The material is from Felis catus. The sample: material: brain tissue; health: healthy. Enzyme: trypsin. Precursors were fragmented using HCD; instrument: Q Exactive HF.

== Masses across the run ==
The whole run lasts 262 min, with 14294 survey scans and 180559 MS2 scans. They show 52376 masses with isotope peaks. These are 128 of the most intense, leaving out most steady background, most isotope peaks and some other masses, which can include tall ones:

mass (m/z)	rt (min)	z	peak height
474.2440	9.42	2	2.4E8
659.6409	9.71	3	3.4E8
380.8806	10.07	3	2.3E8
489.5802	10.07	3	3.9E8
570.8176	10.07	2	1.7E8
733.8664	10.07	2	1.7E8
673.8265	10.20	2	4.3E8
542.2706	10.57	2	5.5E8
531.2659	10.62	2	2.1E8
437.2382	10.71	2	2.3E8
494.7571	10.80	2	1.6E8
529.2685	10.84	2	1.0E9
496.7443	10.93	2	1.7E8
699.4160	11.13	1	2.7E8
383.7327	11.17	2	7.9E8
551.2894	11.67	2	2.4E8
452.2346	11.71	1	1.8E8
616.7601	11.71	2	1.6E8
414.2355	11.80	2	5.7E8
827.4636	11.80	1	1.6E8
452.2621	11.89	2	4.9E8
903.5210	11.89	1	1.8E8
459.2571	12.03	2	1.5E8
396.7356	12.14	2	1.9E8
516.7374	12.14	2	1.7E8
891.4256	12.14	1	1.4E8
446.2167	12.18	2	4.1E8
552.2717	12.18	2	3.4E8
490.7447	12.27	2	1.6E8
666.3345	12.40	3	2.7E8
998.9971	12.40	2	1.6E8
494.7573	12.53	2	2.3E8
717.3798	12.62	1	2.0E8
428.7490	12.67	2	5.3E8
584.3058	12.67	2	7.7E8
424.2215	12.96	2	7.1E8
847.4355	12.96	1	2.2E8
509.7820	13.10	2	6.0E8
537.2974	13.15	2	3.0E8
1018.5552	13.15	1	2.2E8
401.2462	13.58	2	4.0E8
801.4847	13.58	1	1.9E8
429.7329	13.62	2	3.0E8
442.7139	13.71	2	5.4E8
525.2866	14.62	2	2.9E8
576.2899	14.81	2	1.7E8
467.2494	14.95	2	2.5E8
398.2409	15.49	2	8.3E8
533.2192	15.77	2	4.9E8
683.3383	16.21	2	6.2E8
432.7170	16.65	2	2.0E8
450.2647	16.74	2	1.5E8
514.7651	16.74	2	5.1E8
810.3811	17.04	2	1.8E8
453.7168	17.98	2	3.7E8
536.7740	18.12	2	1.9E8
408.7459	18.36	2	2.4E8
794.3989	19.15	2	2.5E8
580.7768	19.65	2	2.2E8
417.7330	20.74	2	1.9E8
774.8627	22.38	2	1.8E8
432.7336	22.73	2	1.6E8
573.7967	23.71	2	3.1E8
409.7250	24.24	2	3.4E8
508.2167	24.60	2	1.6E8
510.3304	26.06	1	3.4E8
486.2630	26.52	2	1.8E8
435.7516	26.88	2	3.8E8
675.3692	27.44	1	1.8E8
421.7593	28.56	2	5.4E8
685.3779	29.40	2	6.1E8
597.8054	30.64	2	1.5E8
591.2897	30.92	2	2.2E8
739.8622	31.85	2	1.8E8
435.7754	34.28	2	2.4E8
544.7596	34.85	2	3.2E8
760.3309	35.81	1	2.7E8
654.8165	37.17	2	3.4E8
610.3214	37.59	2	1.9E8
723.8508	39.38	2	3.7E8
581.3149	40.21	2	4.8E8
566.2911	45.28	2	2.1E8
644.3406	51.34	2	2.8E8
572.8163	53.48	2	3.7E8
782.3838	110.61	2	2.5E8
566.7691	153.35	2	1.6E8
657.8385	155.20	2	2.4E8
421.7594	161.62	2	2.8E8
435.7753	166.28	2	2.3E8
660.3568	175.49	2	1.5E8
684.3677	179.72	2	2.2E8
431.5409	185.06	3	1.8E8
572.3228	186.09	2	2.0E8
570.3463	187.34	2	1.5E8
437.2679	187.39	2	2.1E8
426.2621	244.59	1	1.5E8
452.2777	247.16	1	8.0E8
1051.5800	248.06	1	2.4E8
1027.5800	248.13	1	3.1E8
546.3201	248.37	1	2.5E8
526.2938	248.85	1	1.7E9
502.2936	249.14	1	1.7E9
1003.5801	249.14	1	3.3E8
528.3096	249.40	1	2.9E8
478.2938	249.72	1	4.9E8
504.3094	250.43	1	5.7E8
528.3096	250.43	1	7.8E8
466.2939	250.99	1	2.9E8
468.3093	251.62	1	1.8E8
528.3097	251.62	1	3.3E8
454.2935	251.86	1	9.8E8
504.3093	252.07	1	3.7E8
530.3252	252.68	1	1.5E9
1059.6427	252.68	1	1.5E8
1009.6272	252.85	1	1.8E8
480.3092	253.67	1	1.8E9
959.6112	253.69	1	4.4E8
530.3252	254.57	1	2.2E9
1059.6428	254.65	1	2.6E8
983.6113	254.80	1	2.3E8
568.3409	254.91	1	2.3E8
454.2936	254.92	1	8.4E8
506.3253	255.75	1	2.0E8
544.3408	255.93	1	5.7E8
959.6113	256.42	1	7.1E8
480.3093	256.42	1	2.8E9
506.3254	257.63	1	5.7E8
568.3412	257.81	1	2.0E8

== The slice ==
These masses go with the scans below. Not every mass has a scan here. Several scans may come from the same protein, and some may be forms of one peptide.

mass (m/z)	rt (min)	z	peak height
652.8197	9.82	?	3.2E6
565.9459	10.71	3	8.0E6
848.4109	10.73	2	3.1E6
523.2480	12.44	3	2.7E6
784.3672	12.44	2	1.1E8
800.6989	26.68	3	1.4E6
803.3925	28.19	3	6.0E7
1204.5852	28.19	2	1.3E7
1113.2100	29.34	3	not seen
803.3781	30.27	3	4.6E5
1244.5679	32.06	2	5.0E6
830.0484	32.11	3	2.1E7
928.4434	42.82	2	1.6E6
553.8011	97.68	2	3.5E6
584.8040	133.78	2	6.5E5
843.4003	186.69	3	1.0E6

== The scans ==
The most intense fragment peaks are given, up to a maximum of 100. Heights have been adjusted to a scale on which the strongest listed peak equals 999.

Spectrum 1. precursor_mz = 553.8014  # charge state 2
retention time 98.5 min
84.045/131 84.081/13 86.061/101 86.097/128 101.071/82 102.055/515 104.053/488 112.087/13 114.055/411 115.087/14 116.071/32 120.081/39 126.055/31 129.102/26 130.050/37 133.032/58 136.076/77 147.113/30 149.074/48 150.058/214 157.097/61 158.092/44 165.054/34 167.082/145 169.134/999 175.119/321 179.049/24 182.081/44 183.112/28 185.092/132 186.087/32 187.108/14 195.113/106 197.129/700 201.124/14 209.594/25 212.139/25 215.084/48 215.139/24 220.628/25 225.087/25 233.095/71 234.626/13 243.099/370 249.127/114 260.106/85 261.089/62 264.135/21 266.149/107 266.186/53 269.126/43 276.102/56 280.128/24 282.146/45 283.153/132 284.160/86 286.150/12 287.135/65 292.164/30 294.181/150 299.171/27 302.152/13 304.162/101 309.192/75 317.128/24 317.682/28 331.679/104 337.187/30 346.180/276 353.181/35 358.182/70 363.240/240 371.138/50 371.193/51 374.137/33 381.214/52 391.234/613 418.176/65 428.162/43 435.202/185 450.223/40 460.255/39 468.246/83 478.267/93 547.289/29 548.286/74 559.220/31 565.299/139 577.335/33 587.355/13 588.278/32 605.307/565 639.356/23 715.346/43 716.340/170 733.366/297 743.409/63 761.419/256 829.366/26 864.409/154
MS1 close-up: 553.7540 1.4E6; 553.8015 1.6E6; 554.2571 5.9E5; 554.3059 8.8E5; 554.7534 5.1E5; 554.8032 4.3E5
Peaks accounted for: internal PPPV at 391.234; imm M at 104.053; y3 at 346.180; b8 at 761.419; y1 at 150.058; internal PPV at 294.181; b2-H2O at 167.082; b6 at 565.299; b2 at 185.092; y2 at 249.127; b3-H2O at 266.149; internal PVSPP at 478.267; b3 at 284.160; b5 at 468.246; b8-H2O at 743.409; a2 at 157.097; internal PVSP at 381.214; b4 at 371.193; internal SPP at 282.146; b4-H2O at 353.181; internal PPP at 292.164; b6-H2O at 547.289; y6 at 639.356; internal SPP-H2O at 264.135; internal PPPVPV at 587.355
Suggested sequence: SPVSPPPVPVM [0.99]
Protein: Protein kinase C (PRKCG, A0ABI7YJ13)

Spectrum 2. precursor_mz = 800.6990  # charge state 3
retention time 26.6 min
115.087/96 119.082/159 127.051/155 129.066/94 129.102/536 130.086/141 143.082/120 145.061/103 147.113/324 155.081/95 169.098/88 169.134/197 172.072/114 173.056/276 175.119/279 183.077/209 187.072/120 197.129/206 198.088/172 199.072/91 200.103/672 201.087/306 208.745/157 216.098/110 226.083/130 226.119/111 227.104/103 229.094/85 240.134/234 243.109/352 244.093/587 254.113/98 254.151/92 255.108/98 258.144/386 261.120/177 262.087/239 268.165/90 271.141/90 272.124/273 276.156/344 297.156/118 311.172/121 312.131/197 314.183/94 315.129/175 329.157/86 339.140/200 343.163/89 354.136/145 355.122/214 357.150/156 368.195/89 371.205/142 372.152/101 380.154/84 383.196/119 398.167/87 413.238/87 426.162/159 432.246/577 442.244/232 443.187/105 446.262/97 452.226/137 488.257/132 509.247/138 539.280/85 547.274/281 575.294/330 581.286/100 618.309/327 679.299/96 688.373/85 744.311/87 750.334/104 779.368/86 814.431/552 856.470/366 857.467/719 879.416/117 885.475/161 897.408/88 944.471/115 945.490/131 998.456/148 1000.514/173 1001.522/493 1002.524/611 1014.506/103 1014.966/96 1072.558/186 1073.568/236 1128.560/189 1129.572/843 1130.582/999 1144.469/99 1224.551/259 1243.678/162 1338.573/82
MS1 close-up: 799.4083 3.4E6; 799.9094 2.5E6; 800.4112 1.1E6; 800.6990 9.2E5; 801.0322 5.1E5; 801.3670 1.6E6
Peaks accounted for: b3 at 244.093; y4 at 432.246; y8 at 814.431; y1-H2O at 129.102; y2-H2O at 258.144; y2 at 276.156; y6 at 618.309; y1 at 147.113; y5 at 547.274; b2 at 173.056; internal AAE at 272.124; b4-NH3 at 355.122; internal DAQ at 315.129; y9 at 885.475; b5-NH3 at 426.162; b4-H2O at 354.136; y1-NH3 at 130.086; b3-H2O at 226.083; internal PVAD at 383.196; y17^2+ at 879.416; a3 at 216.098; b5 at 443.187; a2 at 145.061; y10 at 1014.506; b4 at 372.152; internal AAE-H2O at 254.113; y20^2+ at 1014.966; internal AQA at 271.141; internal APV at 268.165; internal AAEA at 343.163; y15^2+ at 779.368; internal PVADGV at 539.280
Suggested sequence: GDAQAAEAEGNEKDEAPVADGVEK [0.99]
Protein: Neuromodulin (GAP43, Q6S9D9)
Probable co-eluting peptide: AGGGGGLGAGSPALSGGQAR (2+, m/z 799.41): b2 at 129.066; y1 at 175.119; b4 at 243.109; b6 at 357.150; y5 at 488.257; y6 at 575.294; y7 at 688.373; y9 at 856.470; y11 at 1000.514

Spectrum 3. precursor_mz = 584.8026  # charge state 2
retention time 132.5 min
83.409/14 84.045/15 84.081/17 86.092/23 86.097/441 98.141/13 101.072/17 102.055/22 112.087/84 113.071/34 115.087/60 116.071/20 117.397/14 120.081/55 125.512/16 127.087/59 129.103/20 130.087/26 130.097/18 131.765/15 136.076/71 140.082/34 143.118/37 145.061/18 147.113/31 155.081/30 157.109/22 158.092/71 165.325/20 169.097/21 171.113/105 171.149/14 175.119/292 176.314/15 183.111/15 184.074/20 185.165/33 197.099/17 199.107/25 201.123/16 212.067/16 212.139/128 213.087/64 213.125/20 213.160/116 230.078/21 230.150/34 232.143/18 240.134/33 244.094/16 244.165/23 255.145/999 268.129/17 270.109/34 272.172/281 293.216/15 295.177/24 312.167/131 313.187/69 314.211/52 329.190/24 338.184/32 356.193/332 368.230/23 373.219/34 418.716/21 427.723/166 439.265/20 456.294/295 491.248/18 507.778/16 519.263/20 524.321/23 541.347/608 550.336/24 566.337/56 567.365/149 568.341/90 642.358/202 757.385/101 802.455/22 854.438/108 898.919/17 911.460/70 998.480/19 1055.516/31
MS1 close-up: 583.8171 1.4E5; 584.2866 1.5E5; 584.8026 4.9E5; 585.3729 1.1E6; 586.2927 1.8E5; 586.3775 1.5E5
Peaks accounted for: imm L/I at 86.097; y4 at 456.294; y1 at 175.119; y6 at 642.358; y8^2+ at 427.723; y8 at 854.438; b2 at 171.113; y7 at 757.385; imm R-NH3 at 112.087; y1-NH3 at 158.092; y9 at 911.460; a2 at 143.118; internal GPD at 270.109; a3 at 230.150; b3-H2O at 240.134; y11 at 1055.516; y1-H2O at 157.109; imm E at 102.055; y8-H2O^2+ at 418.716; y4-NH3 at 439.265; imm E-H2O at 84.045
Suggested sequence: LGSGPDGEPAIR [0.99]
Protein: Protein kinase C (PRKCG, A0ABI7YJ13)

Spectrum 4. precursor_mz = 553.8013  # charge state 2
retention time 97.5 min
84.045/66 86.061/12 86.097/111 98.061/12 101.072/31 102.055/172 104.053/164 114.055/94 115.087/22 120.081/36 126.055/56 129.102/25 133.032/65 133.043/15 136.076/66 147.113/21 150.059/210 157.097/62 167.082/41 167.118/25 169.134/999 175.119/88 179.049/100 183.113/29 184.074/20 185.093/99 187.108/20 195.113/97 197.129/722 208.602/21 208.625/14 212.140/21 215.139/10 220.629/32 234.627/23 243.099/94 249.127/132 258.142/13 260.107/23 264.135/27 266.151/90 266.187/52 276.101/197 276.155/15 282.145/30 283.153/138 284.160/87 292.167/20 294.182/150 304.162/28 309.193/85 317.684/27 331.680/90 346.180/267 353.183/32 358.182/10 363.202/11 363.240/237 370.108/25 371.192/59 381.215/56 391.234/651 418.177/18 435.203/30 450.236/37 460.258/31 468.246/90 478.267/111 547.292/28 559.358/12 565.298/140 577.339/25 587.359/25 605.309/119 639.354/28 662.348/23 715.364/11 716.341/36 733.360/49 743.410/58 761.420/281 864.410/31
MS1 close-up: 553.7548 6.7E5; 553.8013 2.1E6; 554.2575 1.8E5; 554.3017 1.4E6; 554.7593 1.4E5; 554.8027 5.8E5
Same precursor as scan 1. Recurring here: scan 1's b4, b5, b6, b8, y1, y2, y3 and y6.
Peaks accounted for: internal PPPV at 391.234; b8 at 761.420; y3 at 346.180; y1 at 150.059; imm M at 104.053; internal PPV at 294.182; b6 at 565.298; y2 at 249.127; internal PVSPP at 478.267; b2 at 185.093; b5 at 468.246; b3-H2O at 266.151; b3 at 284.160; a2 at 157.097; b4 at 371.192; b8-H2O at 743.410; internal PVSP at 381.215; b2-H2O at 167.082; b5-H2O at 450.236; b4-H2O at 353.183; internal SPP at 282.145; y6 at 639.354; b6-H2O at 547.292; internal SPP-H2O at 264.135; internal PPPVPV at 587.359; b7 at 662.348; internal PPP at 292.167
Suggested sequence: SPVSPPPVPVM [0.95]
Protein: Protein kinase C (PRKCG, A0ABI7YJ13)

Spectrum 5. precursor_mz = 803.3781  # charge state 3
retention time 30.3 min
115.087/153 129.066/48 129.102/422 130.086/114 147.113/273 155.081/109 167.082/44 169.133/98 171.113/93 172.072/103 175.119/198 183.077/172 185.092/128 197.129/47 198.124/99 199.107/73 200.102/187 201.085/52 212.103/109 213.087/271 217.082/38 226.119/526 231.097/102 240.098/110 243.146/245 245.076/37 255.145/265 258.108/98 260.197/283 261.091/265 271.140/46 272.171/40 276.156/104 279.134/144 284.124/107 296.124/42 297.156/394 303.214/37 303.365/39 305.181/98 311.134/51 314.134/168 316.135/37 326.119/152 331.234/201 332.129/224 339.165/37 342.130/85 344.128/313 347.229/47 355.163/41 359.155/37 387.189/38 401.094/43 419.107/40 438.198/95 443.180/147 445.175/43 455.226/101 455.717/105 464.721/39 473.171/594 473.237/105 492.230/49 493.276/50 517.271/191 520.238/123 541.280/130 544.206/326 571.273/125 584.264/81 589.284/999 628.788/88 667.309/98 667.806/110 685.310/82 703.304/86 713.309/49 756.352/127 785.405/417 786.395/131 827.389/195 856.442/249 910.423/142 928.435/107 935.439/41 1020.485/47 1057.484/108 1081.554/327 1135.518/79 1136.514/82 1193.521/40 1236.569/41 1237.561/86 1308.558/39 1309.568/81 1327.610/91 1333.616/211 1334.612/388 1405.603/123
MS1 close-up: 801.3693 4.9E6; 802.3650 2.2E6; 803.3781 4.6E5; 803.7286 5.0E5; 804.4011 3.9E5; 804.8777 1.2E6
Peaks accounted for: y5 at 589.284; y1-H2O at 129.102; y7 at 785.405; b3-H2O at 297.156; y10 at 1081.554; y1 at 147.113; y8 at 856.442; b9 at 827.389; internal TPD at 314.134; internal PSEE at 443.180; b10-H2O at 910.423; y10^2+ at 541.280; b8 at 756.352; y5-H2O at 571.273; b11-H2O^2+ at 520.238; y1-NH3 at 130.086; b11 at 1057.484; internal PDA at 284.124; b10 at 928.435; b5 at 473.237; b10-H2O^2+ at 455.717; y2 at 276.156; b5-H2O at 455.226; b7-H2O at 667.309; internal DAA at 258.108; b14 at 1327.610; b13^2+ at 628.788; b7 at 685.310; b12-H2O^2+ at 584.264; internal PQAPV at 493.276; y4 at 492.230; internal QAA at 271.140; internal TPD-H2O at 296.124; b4-NH3 at 355.163; b10^2+ at 464.721; y3-H2O at 387.189; internal TEQ at 359.155
Suggested sequence: KGEGTPDAATEQAAPQAPVPSEEK [0.90]
Protein: Neuromodulin (GAP43, Q6S9D9)

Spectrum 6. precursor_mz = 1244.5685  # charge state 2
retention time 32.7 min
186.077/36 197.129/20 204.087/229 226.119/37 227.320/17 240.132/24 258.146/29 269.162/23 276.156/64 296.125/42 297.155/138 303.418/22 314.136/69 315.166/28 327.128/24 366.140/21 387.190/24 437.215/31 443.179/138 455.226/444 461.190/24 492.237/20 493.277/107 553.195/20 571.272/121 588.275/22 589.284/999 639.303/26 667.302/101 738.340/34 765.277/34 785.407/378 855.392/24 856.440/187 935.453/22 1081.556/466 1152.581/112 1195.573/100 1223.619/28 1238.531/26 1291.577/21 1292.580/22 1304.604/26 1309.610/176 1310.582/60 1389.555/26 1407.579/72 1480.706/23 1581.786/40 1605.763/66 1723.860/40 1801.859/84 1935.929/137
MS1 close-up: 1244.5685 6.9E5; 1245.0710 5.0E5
Relative to scan 5, the neutral mass is about 80.01 Da heavier. Shared peaks include that scan's y2, y4, y5, y7, y8 and y10.
Peaks accounted for: y5 at 589.284; y10 at 1081.556; b5-H3PO4 at 455.226; y7 at 785.407; y8 at 856.440; b14-H3PO4 at 1309.610; b3-H2O at 297.155; internal PSEE at 443.179; y19 at 1935.929; y5-H2O at 571.272; y11 at 1152.581; internal PQAPV at 493.277; b7-H3PO4 at 667.302; prec-H3PO4^2+ at 1195.573; b19-H3PO4 at 1801.859; b14 at 1407.579; internal PSE at 314.136; b17-H3PO4 at 1605.763; y2 at 276.156; internal PSE-H2O at 296.125; y17 at 1723.860; y15 at 1581.786; internal PQ at 226.119; b8-H3PO4 at 738.340; b7 at 765.277; y2-H2O at 258.146; b3 at 315.166; y12 at 1223.619; b14-H2O at 1389.555; internal PVPSEE at 639.303; internal AAP at 240.132; y3-H2O at 387.190; y14 at 1480.706; y4 at 492.237; internal PV at 197.129; b5 at 553.195
Suggested sequence: KGEGT(+79.97)PDAATEQAAPQAPVPSEEK [0.95]
Protein: Neuromodulin (GAP43, Q6S9D9)

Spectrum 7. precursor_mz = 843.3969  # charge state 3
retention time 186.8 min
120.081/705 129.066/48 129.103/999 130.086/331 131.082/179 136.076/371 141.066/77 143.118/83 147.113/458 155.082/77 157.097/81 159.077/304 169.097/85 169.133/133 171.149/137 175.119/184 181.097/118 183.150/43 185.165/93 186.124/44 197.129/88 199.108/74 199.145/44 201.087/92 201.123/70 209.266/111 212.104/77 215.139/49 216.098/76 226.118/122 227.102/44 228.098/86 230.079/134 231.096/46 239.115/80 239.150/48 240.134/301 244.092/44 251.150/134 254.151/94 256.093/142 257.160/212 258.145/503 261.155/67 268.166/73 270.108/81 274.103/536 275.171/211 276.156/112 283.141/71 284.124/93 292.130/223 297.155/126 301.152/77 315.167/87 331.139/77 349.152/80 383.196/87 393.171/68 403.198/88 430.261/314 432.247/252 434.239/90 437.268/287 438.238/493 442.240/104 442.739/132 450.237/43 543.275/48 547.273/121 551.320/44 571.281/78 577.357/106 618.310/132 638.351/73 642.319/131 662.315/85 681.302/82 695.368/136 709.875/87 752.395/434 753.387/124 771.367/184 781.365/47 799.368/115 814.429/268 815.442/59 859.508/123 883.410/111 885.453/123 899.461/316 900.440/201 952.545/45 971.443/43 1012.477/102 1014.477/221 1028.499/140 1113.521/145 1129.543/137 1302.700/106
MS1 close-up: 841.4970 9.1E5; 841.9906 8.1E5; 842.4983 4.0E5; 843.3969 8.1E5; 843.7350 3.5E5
Against scan 2, the neutral mass is about 128.09 Da heavier. The peaks in common include that scan's y1, y2, y4, y5, y6 and y8. Shifted by that mass: that scan's b2 to 301.152 (b3 here), b5 to 571.281 (b6 here).
Peaks accounted for: y1-H2O at 129.103; y2-H2O at 258.145; y1 at 147.113; y1-NH3 at 130.086; y8 at 814.429; y4 at 432.247; b8 at 771.367; y11 at 1129.543; y6 at 618.310; b7 at 642.319; y9 at 885.453; y5 at 547.273; y2 at 276.156; b3-NH3 at 284.124; y9-H2O^2+ at 434.239; b2-NH3 at 169.097; b6 at 571.281; b3 at 301.152; internal APV at 268.166; b3-H2O at 283.141; internal GDA at 244.092; b2 at 186.124; b10 at 971.443
Suggested sequence: KGDAQAAEAEGNEKDEAPVADGVEK [0.99]
Protein: Neuromodulin (GAP43, Q6S9D9)

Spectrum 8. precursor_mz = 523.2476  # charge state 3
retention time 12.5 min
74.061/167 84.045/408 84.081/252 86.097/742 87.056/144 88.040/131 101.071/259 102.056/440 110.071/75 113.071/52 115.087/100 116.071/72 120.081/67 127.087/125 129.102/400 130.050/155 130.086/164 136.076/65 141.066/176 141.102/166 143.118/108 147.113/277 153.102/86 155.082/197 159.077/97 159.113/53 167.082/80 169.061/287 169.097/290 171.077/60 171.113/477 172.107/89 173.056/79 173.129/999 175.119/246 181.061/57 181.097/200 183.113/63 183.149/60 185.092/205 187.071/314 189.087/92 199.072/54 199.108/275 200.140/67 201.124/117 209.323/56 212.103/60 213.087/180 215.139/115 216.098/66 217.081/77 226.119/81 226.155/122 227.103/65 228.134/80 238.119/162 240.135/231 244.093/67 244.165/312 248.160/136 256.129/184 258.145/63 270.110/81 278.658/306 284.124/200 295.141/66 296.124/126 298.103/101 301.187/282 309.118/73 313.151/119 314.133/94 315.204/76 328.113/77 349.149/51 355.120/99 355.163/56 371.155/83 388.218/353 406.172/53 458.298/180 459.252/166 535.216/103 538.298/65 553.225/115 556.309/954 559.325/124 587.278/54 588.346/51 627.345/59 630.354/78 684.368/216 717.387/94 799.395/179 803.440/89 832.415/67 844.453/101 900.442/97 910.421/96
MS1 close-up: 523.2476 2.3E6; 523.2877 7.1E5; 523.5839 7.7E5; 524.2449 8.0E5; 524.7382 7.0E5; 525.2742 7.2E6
Peaks accounted for: y6 at 556.309; a1 at 102.056; imm E-H2O at 84.045; y1-H2O at 129.102; y4 at 388.218; b2 at 187.071; y2 at 244.165; y6^2+ at 278.658; b2-H2O at 169.061; y3 at 301.187; y1 at 147.113; imm K-NH3 at 84.081; internal APA at 240.135; y8 at 684.368; internal EGP at 284.124; internal GPT at 256.129; y9 at 799.395; y1^2+ at 74.061; y5 at 459.252; y1-NH3 at 130.086; internal GPT-H2O at 238.119; imm D at 88.040; internal PTD-H2O at 296.124; y2-H2O at 226.155; internal PASG at 313.151; b6-H2O at 553.225; b3-H2O at 298.103; y10 at 900.442; a2 at 159.077; internal PTD at 314.133; internal PTDG at 371.155; internal GAP at 226.119; internal GEG at 244.093; internal ASG at 216.098; y6-H2O at 538.298; y7 at 627.345
Suggested sequence: EGEGPTPTDGAPASGPK [0.99]
Protein: Neuromodulin (GAP43, Q6S9D9)

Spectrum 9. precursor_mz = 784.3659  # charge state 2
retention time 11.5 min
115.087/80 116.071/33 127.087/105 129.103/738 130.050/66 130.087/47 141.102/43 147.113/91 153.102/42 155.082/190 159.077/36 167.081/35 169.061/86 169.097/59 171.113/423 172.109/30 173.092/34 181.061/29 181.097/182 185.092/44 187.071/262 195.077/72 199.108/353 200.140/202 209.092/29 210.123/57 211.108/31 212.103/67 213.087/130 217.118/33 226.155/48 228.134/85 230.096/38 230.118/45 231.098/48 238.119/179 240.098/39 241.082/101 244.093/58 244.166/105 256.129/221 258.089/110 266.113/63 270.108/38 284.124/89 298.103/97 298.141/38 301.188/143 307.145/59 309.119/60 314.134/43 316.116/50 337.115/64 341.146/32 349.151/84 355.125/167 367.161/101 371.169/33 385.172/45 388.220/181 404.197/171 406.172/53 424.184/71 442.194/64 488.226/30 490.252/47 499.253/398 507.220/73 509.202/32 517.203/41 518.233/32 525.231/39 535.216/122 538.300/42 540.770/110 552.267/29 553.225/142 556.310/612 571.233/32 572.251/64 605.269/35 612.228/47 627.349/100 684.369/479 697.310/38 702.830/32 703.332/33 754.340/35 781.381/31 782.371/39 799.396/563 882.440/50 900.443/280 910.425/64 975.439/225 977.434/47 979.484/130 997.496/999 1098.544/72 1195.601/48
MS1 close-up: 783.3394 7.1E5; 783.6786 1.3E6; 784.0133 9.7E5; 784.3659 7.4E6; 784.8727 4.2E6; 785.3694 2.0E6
Same neutral mass as scan 8, at another charge. Shared peaks include scan 8's y2, y3, y4, y6, y7, y8, y9 and y10.
Peaks accounted for: y11 at 997.496; y1-H2O at 129.103; y6 at 556.310; y9 at 799.396; y8 at 684.369; internal PT-CO at 171.113; y11^2+ at 499.253; internal PT at 199.108; y10 at 900.443; b2 at 187.071; internal GPT at 256.129; internal GP at 155.082; internal PT-H2O at 181.097; y4 at 388.220; internal GPT-H2O at 238.119; b4-H2O at 355.125; y3 at 301.188; b6-H2O at 553.225; y11-H2O at 979.484; y12-H2O^2+ at 540.770; y2 at 244.166; internal GP-CO at 127.087; y7 at 627.349; b3-H2O at 298.103; y1 at 147.113; internal EGP at 284.124; b2-H2O at 169.061; y12 at 1098.544; internal PTDGA at 442.194; internal EGP-H2O at 266.113; internal AP at 169.097; internal GEG at 244.093; b3 at 316.116; y10-H2O at 882.440; y13 at 1195.601; y2-H2O at 226.155; y1-NH3 at 130.087; y11-H2O^2+ at 490.252; internal EGPT at 385.172; internal PTD at 314.134; internal AP-CO at 141.102; y6-H2O at 538.300; y9-NH3 at 782.371; a2 at 159.077; internal GEGP at 341.146; b6 at 571.233; y9-H2O at 781.381
Suggested sequence: EGEGPTPTDGAPASGPK [0.99]
Protein: Neuromodulin (GAP43, Q6S9D9)

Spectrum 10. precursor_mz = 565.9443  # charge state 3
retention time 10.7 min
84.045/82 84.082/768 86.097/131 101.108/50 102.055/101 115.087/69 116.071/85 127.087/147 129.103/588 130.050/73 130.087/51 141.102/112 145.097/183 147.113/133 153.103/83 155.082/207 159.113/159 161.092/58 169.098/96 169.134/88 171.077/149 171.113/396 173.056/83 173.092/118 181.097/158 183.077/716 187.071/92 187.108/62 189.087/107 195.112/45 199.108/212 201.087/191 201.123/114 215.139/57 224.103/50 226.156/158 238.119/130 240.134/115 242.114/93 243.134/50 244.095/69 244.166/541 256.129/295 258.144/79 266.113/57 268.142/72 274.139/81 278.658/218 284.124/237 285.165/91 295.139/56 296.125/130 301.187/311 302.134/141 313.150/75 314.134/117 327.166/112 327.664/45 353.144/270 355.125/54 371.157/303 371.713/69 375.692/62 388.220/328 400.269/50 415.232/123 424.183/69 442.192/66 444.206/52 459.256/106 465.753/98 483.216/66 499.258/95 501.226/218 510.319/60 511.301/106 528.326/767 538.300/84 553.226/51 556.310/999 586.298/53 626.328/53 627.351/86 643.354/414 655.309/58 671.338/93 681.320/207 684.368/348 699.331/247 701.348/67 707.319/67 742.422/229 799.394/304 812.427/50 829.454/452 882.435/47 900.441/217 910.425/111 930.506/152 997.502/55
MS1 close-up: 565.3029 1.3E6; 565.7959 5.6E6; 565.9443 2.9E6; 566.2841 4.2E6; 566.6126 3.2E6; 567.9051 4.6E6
Relative to scan 8, this peptide measures about 128.09 Da heavier. The peaks in common include that scan's y4, y5, y6, y6^2+, y7, y8, y9 and y10.
Peaks accounted for: y6 at 556.310; imm K-NH3 at 84.082; y1-H2O at 129.103; y2 at 244.166; y8 at 684.368; y4 at 388.220; y3 at 301.187; y9 at 799.394; internal PTDG at 371.157; internal GPT at 256.129; b7 at 699.331; internal EGP at 284.124; y6^2+ at 278.658; b5 at 501.226; y10 at 900.441; b7-H2O at 681.320; y2-H2O at 226.156; y1 at 147.113; internal GPT-H2O at 238.119; internal PTD-H2O at 296.125; internal PTD at 314.134; b2-H2O at 240.134; internal APAS at 327.166; y5 at 459.256; imm E at 102.055; a7 at 671.338; b5-H2O^2+ at 242.114; y7 at 627.351; y6-H2O at 538.300; imm E-H2O at 84.045; b2 at 258.144; internal PASG at 313.150; internal GEG at 244.095; b5-H2O at 483.216; internal PTDGA at 442.192; internal EGP-H2O at 266.113; y11 at 997.502; b4 at 444.206; y1-NH3 at 130.087; a1 at 101.108; y10-H2O at 882.435
Suggested sequence: KEGEGPTPTDGAPASGPK [0.99]
Protein: Neuromodulin (GAP43, Q6S9D9)

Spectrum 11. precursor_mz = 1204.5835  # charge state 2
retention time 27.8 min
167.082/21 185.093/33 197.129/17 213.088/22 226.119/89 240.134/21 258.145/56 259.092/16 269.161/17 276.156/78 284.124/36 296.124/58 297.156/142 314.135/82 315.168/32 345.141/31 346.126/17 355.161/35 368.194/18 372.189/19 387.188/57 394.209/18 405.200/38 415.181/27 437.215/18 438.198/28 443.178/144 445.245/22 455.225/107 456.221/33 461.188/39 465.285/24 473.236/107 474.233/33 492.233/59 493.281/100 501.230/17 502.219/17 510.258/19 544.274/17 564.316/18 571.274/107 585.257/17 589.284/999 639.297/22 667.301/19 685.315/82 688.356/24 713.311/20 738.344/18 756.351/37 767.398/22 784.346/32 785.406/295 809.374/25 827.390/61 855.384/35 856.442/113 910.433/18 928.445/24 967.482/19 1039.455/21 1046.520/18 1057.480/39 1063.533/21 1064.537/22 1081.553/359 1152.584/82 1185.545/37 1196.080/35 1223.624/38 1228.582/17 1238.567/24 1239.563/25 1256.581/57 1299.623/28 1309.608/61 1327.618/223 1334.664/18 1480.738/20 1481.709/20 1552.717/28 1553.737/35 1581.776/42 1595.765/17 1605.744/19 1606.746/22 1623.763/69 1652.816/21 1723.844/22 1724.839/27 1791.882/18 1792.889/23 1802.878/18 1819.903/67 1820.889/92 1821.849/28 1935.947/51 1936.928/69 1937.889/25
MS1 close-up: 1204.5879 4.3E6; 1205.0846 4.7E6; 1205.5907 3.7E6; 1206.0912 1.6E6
The same neutral mass as scan 5, in a different charge state, but 2 min earlier. Recurring here: scan 5's b11, b14, y2, y4, y5, y7, y8 and y10.
Peaks accounted for: y5 at 589.284; y10 at 1081.553; y7 at 785.406; b14 at 1327.618; internal PSEE at 443.178; b3-H2O at 297.156; y8 at 856.442; b5 at 473.236; y5-H2O at 571.274; b5-H2O at 455.225; internal PQAPV at 493.281; y18-H2O at 1820.889; internal PQ at 226.119; y11 at 1152.584; b7 at 685.315; internal TPD at 314.135; y2 at 276.156; b17 at 1623.763; b19 at 1819.903; b14-H2O at 1309.608; b9 at 827.390; y4 at 492.233; internal TPD-H2O at 296.124; b13 at 1256.581; y3-H2O at 387.188; y2-H2O at 258.145; y19 at 1935.947; y15 at 1581.776; b11 at 1057.480; y3 at 405.200; y12 at 1223.624; b12 at 1185.545; b8 at 756.351; internal PDA at 284.124; prec-NH3^2+ at 1196.080; b4-NH3 at 355.161; internal PS at 185.093; b3 at 315.168; internal GEGT at 345.141; b16 at 1552.717; y18-NH3 at 1821.849; a14 at 1299.623; y17 isotope at 1724.839; b9-H2O at 809.374; b13-NH3 at 1239.563; b13-H2O at 1238.567; b10 at 928.445; y6 at 688.356; a19 isotope at 1792.889; b17-NH3 at 1606.746; internal PVPSEE at 639.297; a5 at 445.245; y17 at 1723.844; y10-NH3 at 1064.537; y7-H2O at 767.398; internal PD at 213.088; internal PS-H2O at 167.082; internal AAP at 240.134; y16 at 1652.816; y10-H2O at 1063.533; b11-H2O at 1039.455; y14 at 1480.738; y9-NH3 at 967.482; b7-H2O at 667.301; b17-H2O at 1605.744; b4 at 372.189; internal PVPSE at 510.258; b19^2+ at 910.433; y13-NH3 at 1334.664; internal PQAP at 394.209; a19 at 1791.882; internal QAAP at 368.194; b8-H2O at 738.344; b19-NH3 at 1802.878; internal SEE at 346.126; a13 at 1228.582; internal PV at 197.129; internal PDAATE at 585.257; a17 at 1595.765; internal EE at 259.092
Suggested sequence: KGEGTPDAATEQAAPQAPVPSEEK [0.99]
Protein: Neuromodulin (GAP43, Q6S9D9)

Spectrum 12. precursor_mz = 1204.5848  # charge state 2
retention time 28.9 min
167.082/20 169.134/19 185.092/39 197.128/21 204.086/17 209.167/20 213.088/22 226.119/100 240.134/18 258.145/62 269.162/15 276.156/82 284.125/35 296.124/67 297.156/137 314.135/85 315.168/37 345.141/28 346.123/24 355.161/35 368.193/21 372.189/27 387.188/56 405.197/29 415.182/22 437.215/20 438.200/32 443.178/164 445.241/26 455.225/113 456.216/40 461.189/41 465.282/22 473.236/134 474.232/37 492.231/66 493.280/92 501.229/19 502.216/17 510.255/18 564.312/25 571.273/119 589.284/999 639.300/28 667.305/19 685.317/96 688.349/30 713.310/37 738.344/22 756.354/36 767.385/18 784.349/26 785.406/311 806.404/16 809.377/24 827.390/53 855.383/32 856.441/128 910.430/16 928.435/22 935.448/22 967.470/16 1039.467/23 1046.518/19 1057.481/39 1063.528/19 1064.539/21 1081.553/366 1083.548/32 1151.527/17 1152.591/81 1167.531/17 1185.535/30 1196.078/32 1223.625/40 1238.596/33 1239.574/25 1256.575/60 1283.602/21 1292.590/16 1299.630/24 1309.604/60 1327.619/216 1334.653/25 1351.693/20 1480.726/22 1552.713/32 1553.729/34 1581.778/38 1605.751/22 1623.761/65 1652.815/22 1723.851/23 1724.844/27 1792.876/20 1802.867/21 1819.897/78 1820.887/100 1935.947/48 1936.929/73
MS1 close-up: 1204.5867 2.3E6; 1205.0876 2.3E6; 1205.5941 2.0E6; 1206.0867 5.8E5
Same precursor as scan 11. The peaks in common include scan 11's y10, y11, y12, y14, y15, y16, y17 and y19.
Peaks accounted for: y5 at 589.284; y10 at 1081.553; y7 at 785.406; b14 at 1327.619; internal PSEE at 443.178; b3-H2O at 297.156; b5 at 473.236; y8 at 856.441; y5-H2O at 571.273; b5-H2O at 455.225; internal PQ at 226.119; y18-H2O at 1820.887; b7 at 685.317; internal PQAPV at 493.280; internal TPD at 314.135; y2 at 276.156; y11 at 1152.591; b19 at 1819.897; internal TPD-H2O at 296.124; y4 at 492.231; b17 at 1623.761; y2-H2O at 258.145; b14-H2O at 1309.604; b13 at 1256.575; y3-H2O at 387.188; b9 at 827.390; y19 at 1935.947; y12 at 1223.625; internal PS at 185.092; b11 at 1057.481; y15 at 1581.778; b3 at 315.168; b8 at 756.354; internal PDA at 284.125; b4-NH3 at 355.161; b16 isotope at 1553.729; prec-NH3^2+ at 1196.078; b16 at 1552.713; b12 at 1185.535; y6 at 688.349; y3 at 405.197; internal PVPSEE at 639.300; internal GEGT at 345.141; b4 at 372.189; y17 isotope at 1724.844; a5 at 445.241; y13-NH3 at 1334.653; b9-H2O at 809.377; internal SEE at 346.123; b11-H2O at 1039.467; y17 at 1723.851; internal PD at 213.088; b17-H2O at 1605.751; b10 at 928.435; b8-H2O at 738.344; y16 at 1652.815; y14 at 1480.726; b19-NH3 at 1802.867; internal PV at 197.128; internal QAAP at 368.193; y10-NH3 at 1064.539; internal PS-H2O at 167.082; y13 at 1351.693; b7-H2O at 667.305; internal PV-CO at 169.134; internal AAP at 240.134; internal PVPSE at 510.255; b12-H2O at 1167.531; y9-NH3 at 967.470
Suggested sequence: KGEGTPDAATEQAAPQAPVPSEEK [0.99]
Protein: Neuromodulin (GAP43, Q6S9D9)

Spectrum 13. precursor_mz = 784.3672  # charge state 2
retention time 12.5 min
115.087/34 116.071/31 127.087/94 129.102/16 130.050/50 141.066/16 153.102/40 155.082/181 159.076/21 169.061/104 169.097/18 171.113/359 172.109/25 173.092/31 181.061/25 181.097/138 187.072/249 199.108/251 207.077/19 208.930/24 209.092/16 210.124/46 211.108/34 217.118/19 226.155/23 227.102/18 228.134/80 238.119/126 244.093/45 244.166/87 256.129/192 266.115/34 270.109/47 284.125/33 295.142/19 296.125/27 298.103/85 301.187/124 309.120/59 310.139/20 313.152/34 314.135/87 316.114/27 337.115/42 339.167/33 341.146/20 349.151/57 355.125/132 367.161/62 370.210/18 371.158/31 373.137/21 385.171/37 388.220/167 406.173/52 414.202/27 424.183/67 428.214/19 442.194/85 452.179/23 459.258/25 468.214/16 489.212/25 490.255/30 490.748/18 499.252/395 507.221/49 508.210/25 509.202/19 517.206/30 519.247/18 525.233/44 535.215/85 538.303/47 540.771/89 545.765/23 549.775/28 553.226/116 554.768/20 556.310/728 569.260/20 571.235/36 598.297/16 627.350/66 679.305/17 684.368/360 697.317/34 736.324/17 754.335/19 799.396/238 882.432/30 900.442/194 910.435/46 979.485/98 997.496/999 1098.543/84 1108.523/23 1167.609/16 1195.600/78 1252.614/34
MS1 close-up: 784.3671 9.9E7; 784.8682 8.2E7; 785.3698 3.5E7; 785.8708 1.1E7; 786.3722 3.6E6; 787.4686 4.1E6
Same neutral mass as scan 8, at another charge and at about the same time. Recurring here: scan 8's y3, y4, y5, y6, y7, y8, y9 and y10.
Peaks accounted for: y11 at 997.496; y6 at 556.310; y11^2+ at 499.252; y8 at 684.368; internal PT-CO at 171.113; internal PT at 199.108; b2 at 187.072; y9 at 799.396; y10 at 900.442; internal GPT at 256.129; internal GP at 155.082; y4 at 388.220; internal PT-H2O at 181.097; b4-H2O at 355.125; internal GPT-H2O at 238.119; y3 at 301.187; b6-H2O at 553.226; b2-H2O at 169.061; y11-H2O at 979.485; internal GP-CO at 127.087; y12-H2O^2+ at 540.771; y2 at 244.166; internal PTD at 314.135; b3-H2O at 298.103; internal PTDGA at 442.194; y12 at 1098.543; y13 at 1195.600; y7 at 627.350; y6-H2O at 538.303; internal GEG at 244.093; internal EGPT at 385.171; b6 at 571.235; internal PASG at 313.152; internal EGP-H2O at 266.115; y14 at 1252.614; internal EGP at 284.125; internal PTDG at 371.158; y10-H2O at 882.432; y12^2+ at 549.775; internal PTD-H2O at 296.125; b3 at 316.114; y5 at 459.258; y2-H2O at 226.155; b5-H2O at 452.179; a2 at 159.076; b4 at 373.137; internal GEGP at 341.146; internal PTPTDG at 569.260; y4-H2O at 370.210; internal AP at 169.097; y13^2+ at 598.297; y1-H2O at 129.102
Suggested sequence: EGEGPTPTDGAPASGPK [0.99]
Protein: Neuromodulin (GAP43, Q6S9D9)

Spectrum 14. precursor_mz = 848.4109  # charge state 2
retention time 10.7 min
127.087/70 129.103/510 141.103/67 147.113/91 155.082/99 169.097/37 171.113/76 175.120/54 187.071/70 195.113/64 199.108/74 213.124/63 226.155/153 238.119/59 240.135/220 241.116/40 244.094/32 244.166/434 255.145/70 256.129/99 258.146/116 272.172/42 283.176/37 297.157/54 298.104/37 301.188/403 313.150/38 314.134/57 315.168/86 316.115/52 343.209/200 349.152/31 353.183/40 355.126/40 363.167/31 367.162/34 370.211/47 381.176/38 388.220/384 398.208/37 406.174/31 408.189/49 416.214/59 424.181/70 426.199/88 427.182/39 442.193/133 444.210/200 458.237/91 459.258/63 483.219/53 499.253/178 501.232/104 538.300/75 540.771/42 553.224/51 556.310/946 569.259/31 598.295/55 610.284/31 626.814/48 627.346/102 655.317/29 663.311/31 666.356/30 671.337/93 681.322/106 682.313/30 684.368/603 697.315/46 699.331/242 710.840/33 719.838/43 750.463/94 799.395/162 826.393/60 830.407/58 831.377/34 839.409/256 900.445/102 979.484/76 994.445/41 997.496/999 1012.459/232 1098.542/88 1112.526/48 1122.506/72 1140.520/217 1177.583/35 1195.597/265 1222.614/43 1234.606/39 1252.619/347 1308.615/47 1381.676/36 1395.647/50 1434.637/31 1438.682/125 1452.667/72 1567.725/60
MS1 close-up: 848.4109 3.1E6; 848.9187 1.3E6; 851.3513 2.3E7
Same neutral mass as scan 10, in a different charge state and at about the same time. Recurring here: that scan's y4, y5, y6, y7, y8, y9, y10 and y11.
Peaks accounted for: y11 at 997.496; y6 at 556.310; y8 at 684.368; y1-H2O at 129.103; y2 at 244.166; y3 at 301.188; y4 at 388.220; y14 at 1252.619; y13 at 1195.597; prec-H2O^2+ at 839.409; b7 at 699.331; b10 at 1012.459; b2-H2O at 240.135; b12 at 1140.520; b4 at 444.210; y11^2+ at 499.253; y9 at 799.395; y2-H2O at 226.155; internal PTDGA at 442.193; y16 at 1438.682; b2 at 258.146; b7-H2O at 681.322; b5 at 501.232; y10 at 900.445; y7 at 627.346; internal GP at 155.082; internal GPT at 256.129; a7 at 671.337; y1 at 147.113; b4-H2O at 426.199; y12 at 1098.542; b3 at 315.168; y11-H2O at 979.484; internal PT-CO at 171.113; y6-H2O at 538.300; internal PT at 199.108; b12-H2O at 1122.506; b16 at 1452.667; internal GP-CO at 127.087; internal EG at 187.071; internal AP-CO at 141.103; y5 at 459.258; y17 at 1567.725; internal GPT-H2O at 238.119; a4 at 416.214; internal PTD at 314.134; b3-H2O at 297.157; b5-H2O at 483.219; internal EGE at 316.115; b15 at 1395.647; y14^2+ at 626.814; a12 at 1112.526; b14 at 1308.615; y4-H2O at 370.211; y12-H2O^2+ at 540.771; b10-H2O at 994.445; internal GPTP at 353.183; b2-NH3 at 241.116; y14-H2O at 1234.606; b4-NH3 at 427.182; internal PASG at 313.150; internal EGE-H2O at 298.104; internal AP at 169.097; y3-H2O at 283.176; y13-H2O at 1177.583; y16-H2O^2+ at 710.840; internal GEG at 244.094; internal PTPTDG at 569.259; b13-H2O^2+ at 610.284; y8-H2O at 666.356
Suggested sequence: KEGEGPTPTDGAPASGPK [0.99]
Protein: Neuromodulin (GAP43, Q6S9D9)

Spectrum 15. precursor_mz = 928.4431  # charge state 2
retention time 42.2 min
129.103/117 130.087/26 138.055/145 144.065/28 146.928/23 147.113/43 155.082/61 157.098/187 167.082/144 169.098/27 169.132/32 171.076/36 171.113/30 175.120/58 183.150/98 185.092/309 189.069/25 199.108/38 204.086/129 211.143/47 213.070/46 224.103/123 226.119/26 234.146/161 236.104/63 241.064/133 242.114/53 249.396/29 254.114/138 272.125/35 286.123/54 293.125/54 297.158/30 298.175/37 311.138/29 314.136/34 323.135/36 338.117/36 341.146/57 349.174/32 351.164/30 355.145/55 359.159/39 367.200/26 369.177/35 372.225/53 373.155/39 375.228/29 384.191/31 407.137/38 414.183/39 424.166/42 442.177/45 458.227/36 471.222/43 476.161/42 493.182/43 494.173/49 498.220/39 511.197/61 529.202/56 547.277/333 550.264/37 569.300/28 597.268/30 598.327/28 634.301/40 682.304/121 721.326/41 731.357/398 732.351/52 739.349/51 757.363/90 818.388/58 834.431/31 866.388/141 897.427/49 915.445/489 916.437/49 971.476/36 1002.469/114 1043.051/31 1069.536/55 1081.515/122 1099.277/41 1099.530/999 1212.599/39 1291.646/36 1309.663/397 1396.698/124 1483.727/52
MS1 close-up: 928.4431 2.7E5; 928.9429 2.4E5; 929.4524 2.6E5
Peaks accounted for: y11 at 1099.530; y9 at 915.445; y7 at 731.357; y13 at 1309.663; y5 at 547.277; internal PS at 185.092; internal PS-CO at 157.098; y2 at 234.146; internal PS-H2O at 167.082; internal PSS-H2O at 254.114; y14 at 1396.698; internal GPS-H2O at 224.103; y11-H2O at 1081.515; y1-H2O at 129.103; y10 at 1002.469; internal PI-CO at 183.150; b8 at 757.363; internal GP at 155.082; y8 at 818.388; b6-H2O at 529.202; b4-H2O at 355.145; b3 at 286.123; internal GPS at 242.114; y15 at 1483.727; b8-H2O at 739.349; y9-H2O at 897.427; internal PI at 211.143; b5-H2O at 442.177; y1 at 147.113; y6 at 634.301; internal PSSS at 359.159; y12 at 1212.599; b4 at 373.155; internal PSPTD at 498.220; internal PT at 199.108; y11^2+ at 550.264; internal SPI at 298.175; y13-H2O at 1291.646; y9^2+ at 458.227; internal PSS at 272.125; internal PSPS at 369.177; internal PTD at 314.136; y3 at 349.174; internal PT-CO at 171.113; y1-NH3 at 130.087; b2 at 189.069
Suggested sequence: MGPSSSPIPSPSPSPTDSK [0.99]
Protein: Protein kinase C (PRKCG, A0ABI7YJ13)

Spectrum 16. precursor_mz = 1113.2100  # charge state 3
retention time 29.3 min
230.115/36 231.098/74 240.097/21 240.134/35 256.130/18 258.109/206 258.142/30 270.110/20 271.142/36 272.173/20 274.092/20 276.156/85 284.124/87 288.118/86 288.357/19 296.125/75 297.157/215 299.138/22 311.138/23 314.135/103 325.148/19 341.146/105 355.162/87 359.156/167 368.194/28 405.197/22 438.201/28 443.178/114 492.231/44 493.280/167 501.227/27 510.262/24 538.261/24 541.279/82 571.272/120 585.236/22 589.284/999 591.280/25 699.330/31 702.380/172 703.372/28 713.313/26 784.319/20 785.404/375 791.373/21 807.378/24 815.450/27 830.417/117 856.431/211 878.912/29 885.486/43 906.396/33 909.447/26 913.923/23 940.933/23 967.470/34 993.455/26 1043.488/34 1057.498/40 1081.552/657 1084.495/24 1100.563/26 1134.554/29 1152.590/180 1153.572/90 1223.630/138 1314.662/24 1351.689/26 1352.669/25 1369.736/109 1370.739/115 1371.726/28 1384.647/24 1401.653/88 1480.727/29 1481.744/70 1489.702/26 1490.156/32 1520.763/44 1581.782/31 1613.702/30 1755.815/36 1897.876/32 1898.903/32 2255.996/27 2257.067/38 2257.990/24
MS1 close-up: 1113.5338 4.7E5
Peaks accounted for: y5 at 589.284; y10 at 1081.552; y7 at 785.404; internal APQ at 297.157; y8 at 856.431; b3 at 258.109; y11 at 1152.590; b4 at 359.156; internal PQAPV at 493.280; y12 at 1223.630; y5-H2O at 571.272; internal PSEE at 443.178; b4-H2O at 341.146; internal PSE at 314.135; b14 at 1401.653; internal PDAA at 355.162; internal PDA at 284.124; internal GET at 288.118; y2 at 276.156; y10^2+ at 541.279; internal PSE-H2O at 296.125; internal ET at 231.098; y4 at 492.231; a3 at 230.115; b18 at 1755.815; internal QAA at 271.142; internal AAP at 240.134; y9-NH3 at 967.470; y15 at 1581.782; y2-H2O at 258.142; y14 at 1480.727; internal QAAP at 368.194; b5-H2O at 438.201; b23 at 2255.996; y13 at 1351.689; y29^2+ at 1489.702; b20^2+ at 993.455; b22-NH3^2+ at 1084.495; b16^2+ at 807.378; y3 at 405.197; b3-H2O at 240.097; internal GET-H2O at 270.110; internal GTP at 256.130
Suggested sequence: AGETPSEEKKGEGTPDAATEQAAPQAPVPSEEK selected as M+1 [0.99]
Protein: Neuromodulin (GAP43, Q6S9D9)

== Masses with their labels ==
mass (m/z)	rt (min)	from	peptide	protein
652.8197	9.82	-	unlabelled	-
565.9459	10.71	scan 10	KEGEGPTPTDGAPASGPK	GAP43
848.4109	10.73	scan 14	KEGEGPTPTDGAPASGPK	GAP43
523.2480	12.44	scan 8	EGEGPTPTDGAPASGPK	GAP43
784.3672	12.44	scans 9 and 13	EGEGPTPTDGAPASGPK	GAP43
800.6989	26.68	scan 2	GDAQAAEAEGNEKDEAPVADGVEK	GAP43
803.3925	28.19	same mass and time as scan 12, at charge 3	KGEGTPDAATEQAAPQAPVPSEEK	GAP43
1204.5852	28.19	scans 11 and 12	KGEGTPDAATEQAAPQAPVPSEEK	GAP43
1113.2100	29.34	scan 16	AGETPSEEKKGEGTPDAATEQAAPQAPVPSEEK selected as M+1	GAP43
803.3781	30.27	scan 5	KGEGTPDAATEQAAPQAPVPSEEK	GAP43
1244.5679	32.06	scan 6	KGEGT(+79.97)PDAATEQAAPQAPVPSEEK	GAP43
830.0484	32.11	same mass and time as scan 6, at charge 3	KGEGT(+79.97)PDAATEQAAPQAPVPSEEK	GAP43
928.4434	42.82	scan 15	MGPSSSPIPSPSPSPTDSK	PRKCG
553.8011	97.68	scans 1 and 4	SPVSPPPVPVM	PRKCG
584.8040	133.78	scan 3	LGSGPDGEPAIR	PRKCG
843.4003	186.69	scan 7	KGDAQAAEAEGNEKDEAPVADGVEK	GAP43

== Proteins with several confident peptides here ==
- Scans 1, 3, 4 and 15: 3 peptides of Protein kinase C (PRKCG, A0ABI7YJ13). These scans cover residues 347-365, 628-639 and 717-727 of its 727 residues.
- Scans 2, 5, 6, 7, 8, 9, 10, 11, 12, 13, 14 and 16: 6 peptides of Neuromodulin (GAP43, Q6S9D9). These scans cover residues 56-98 and 105-137 of its 242 residues.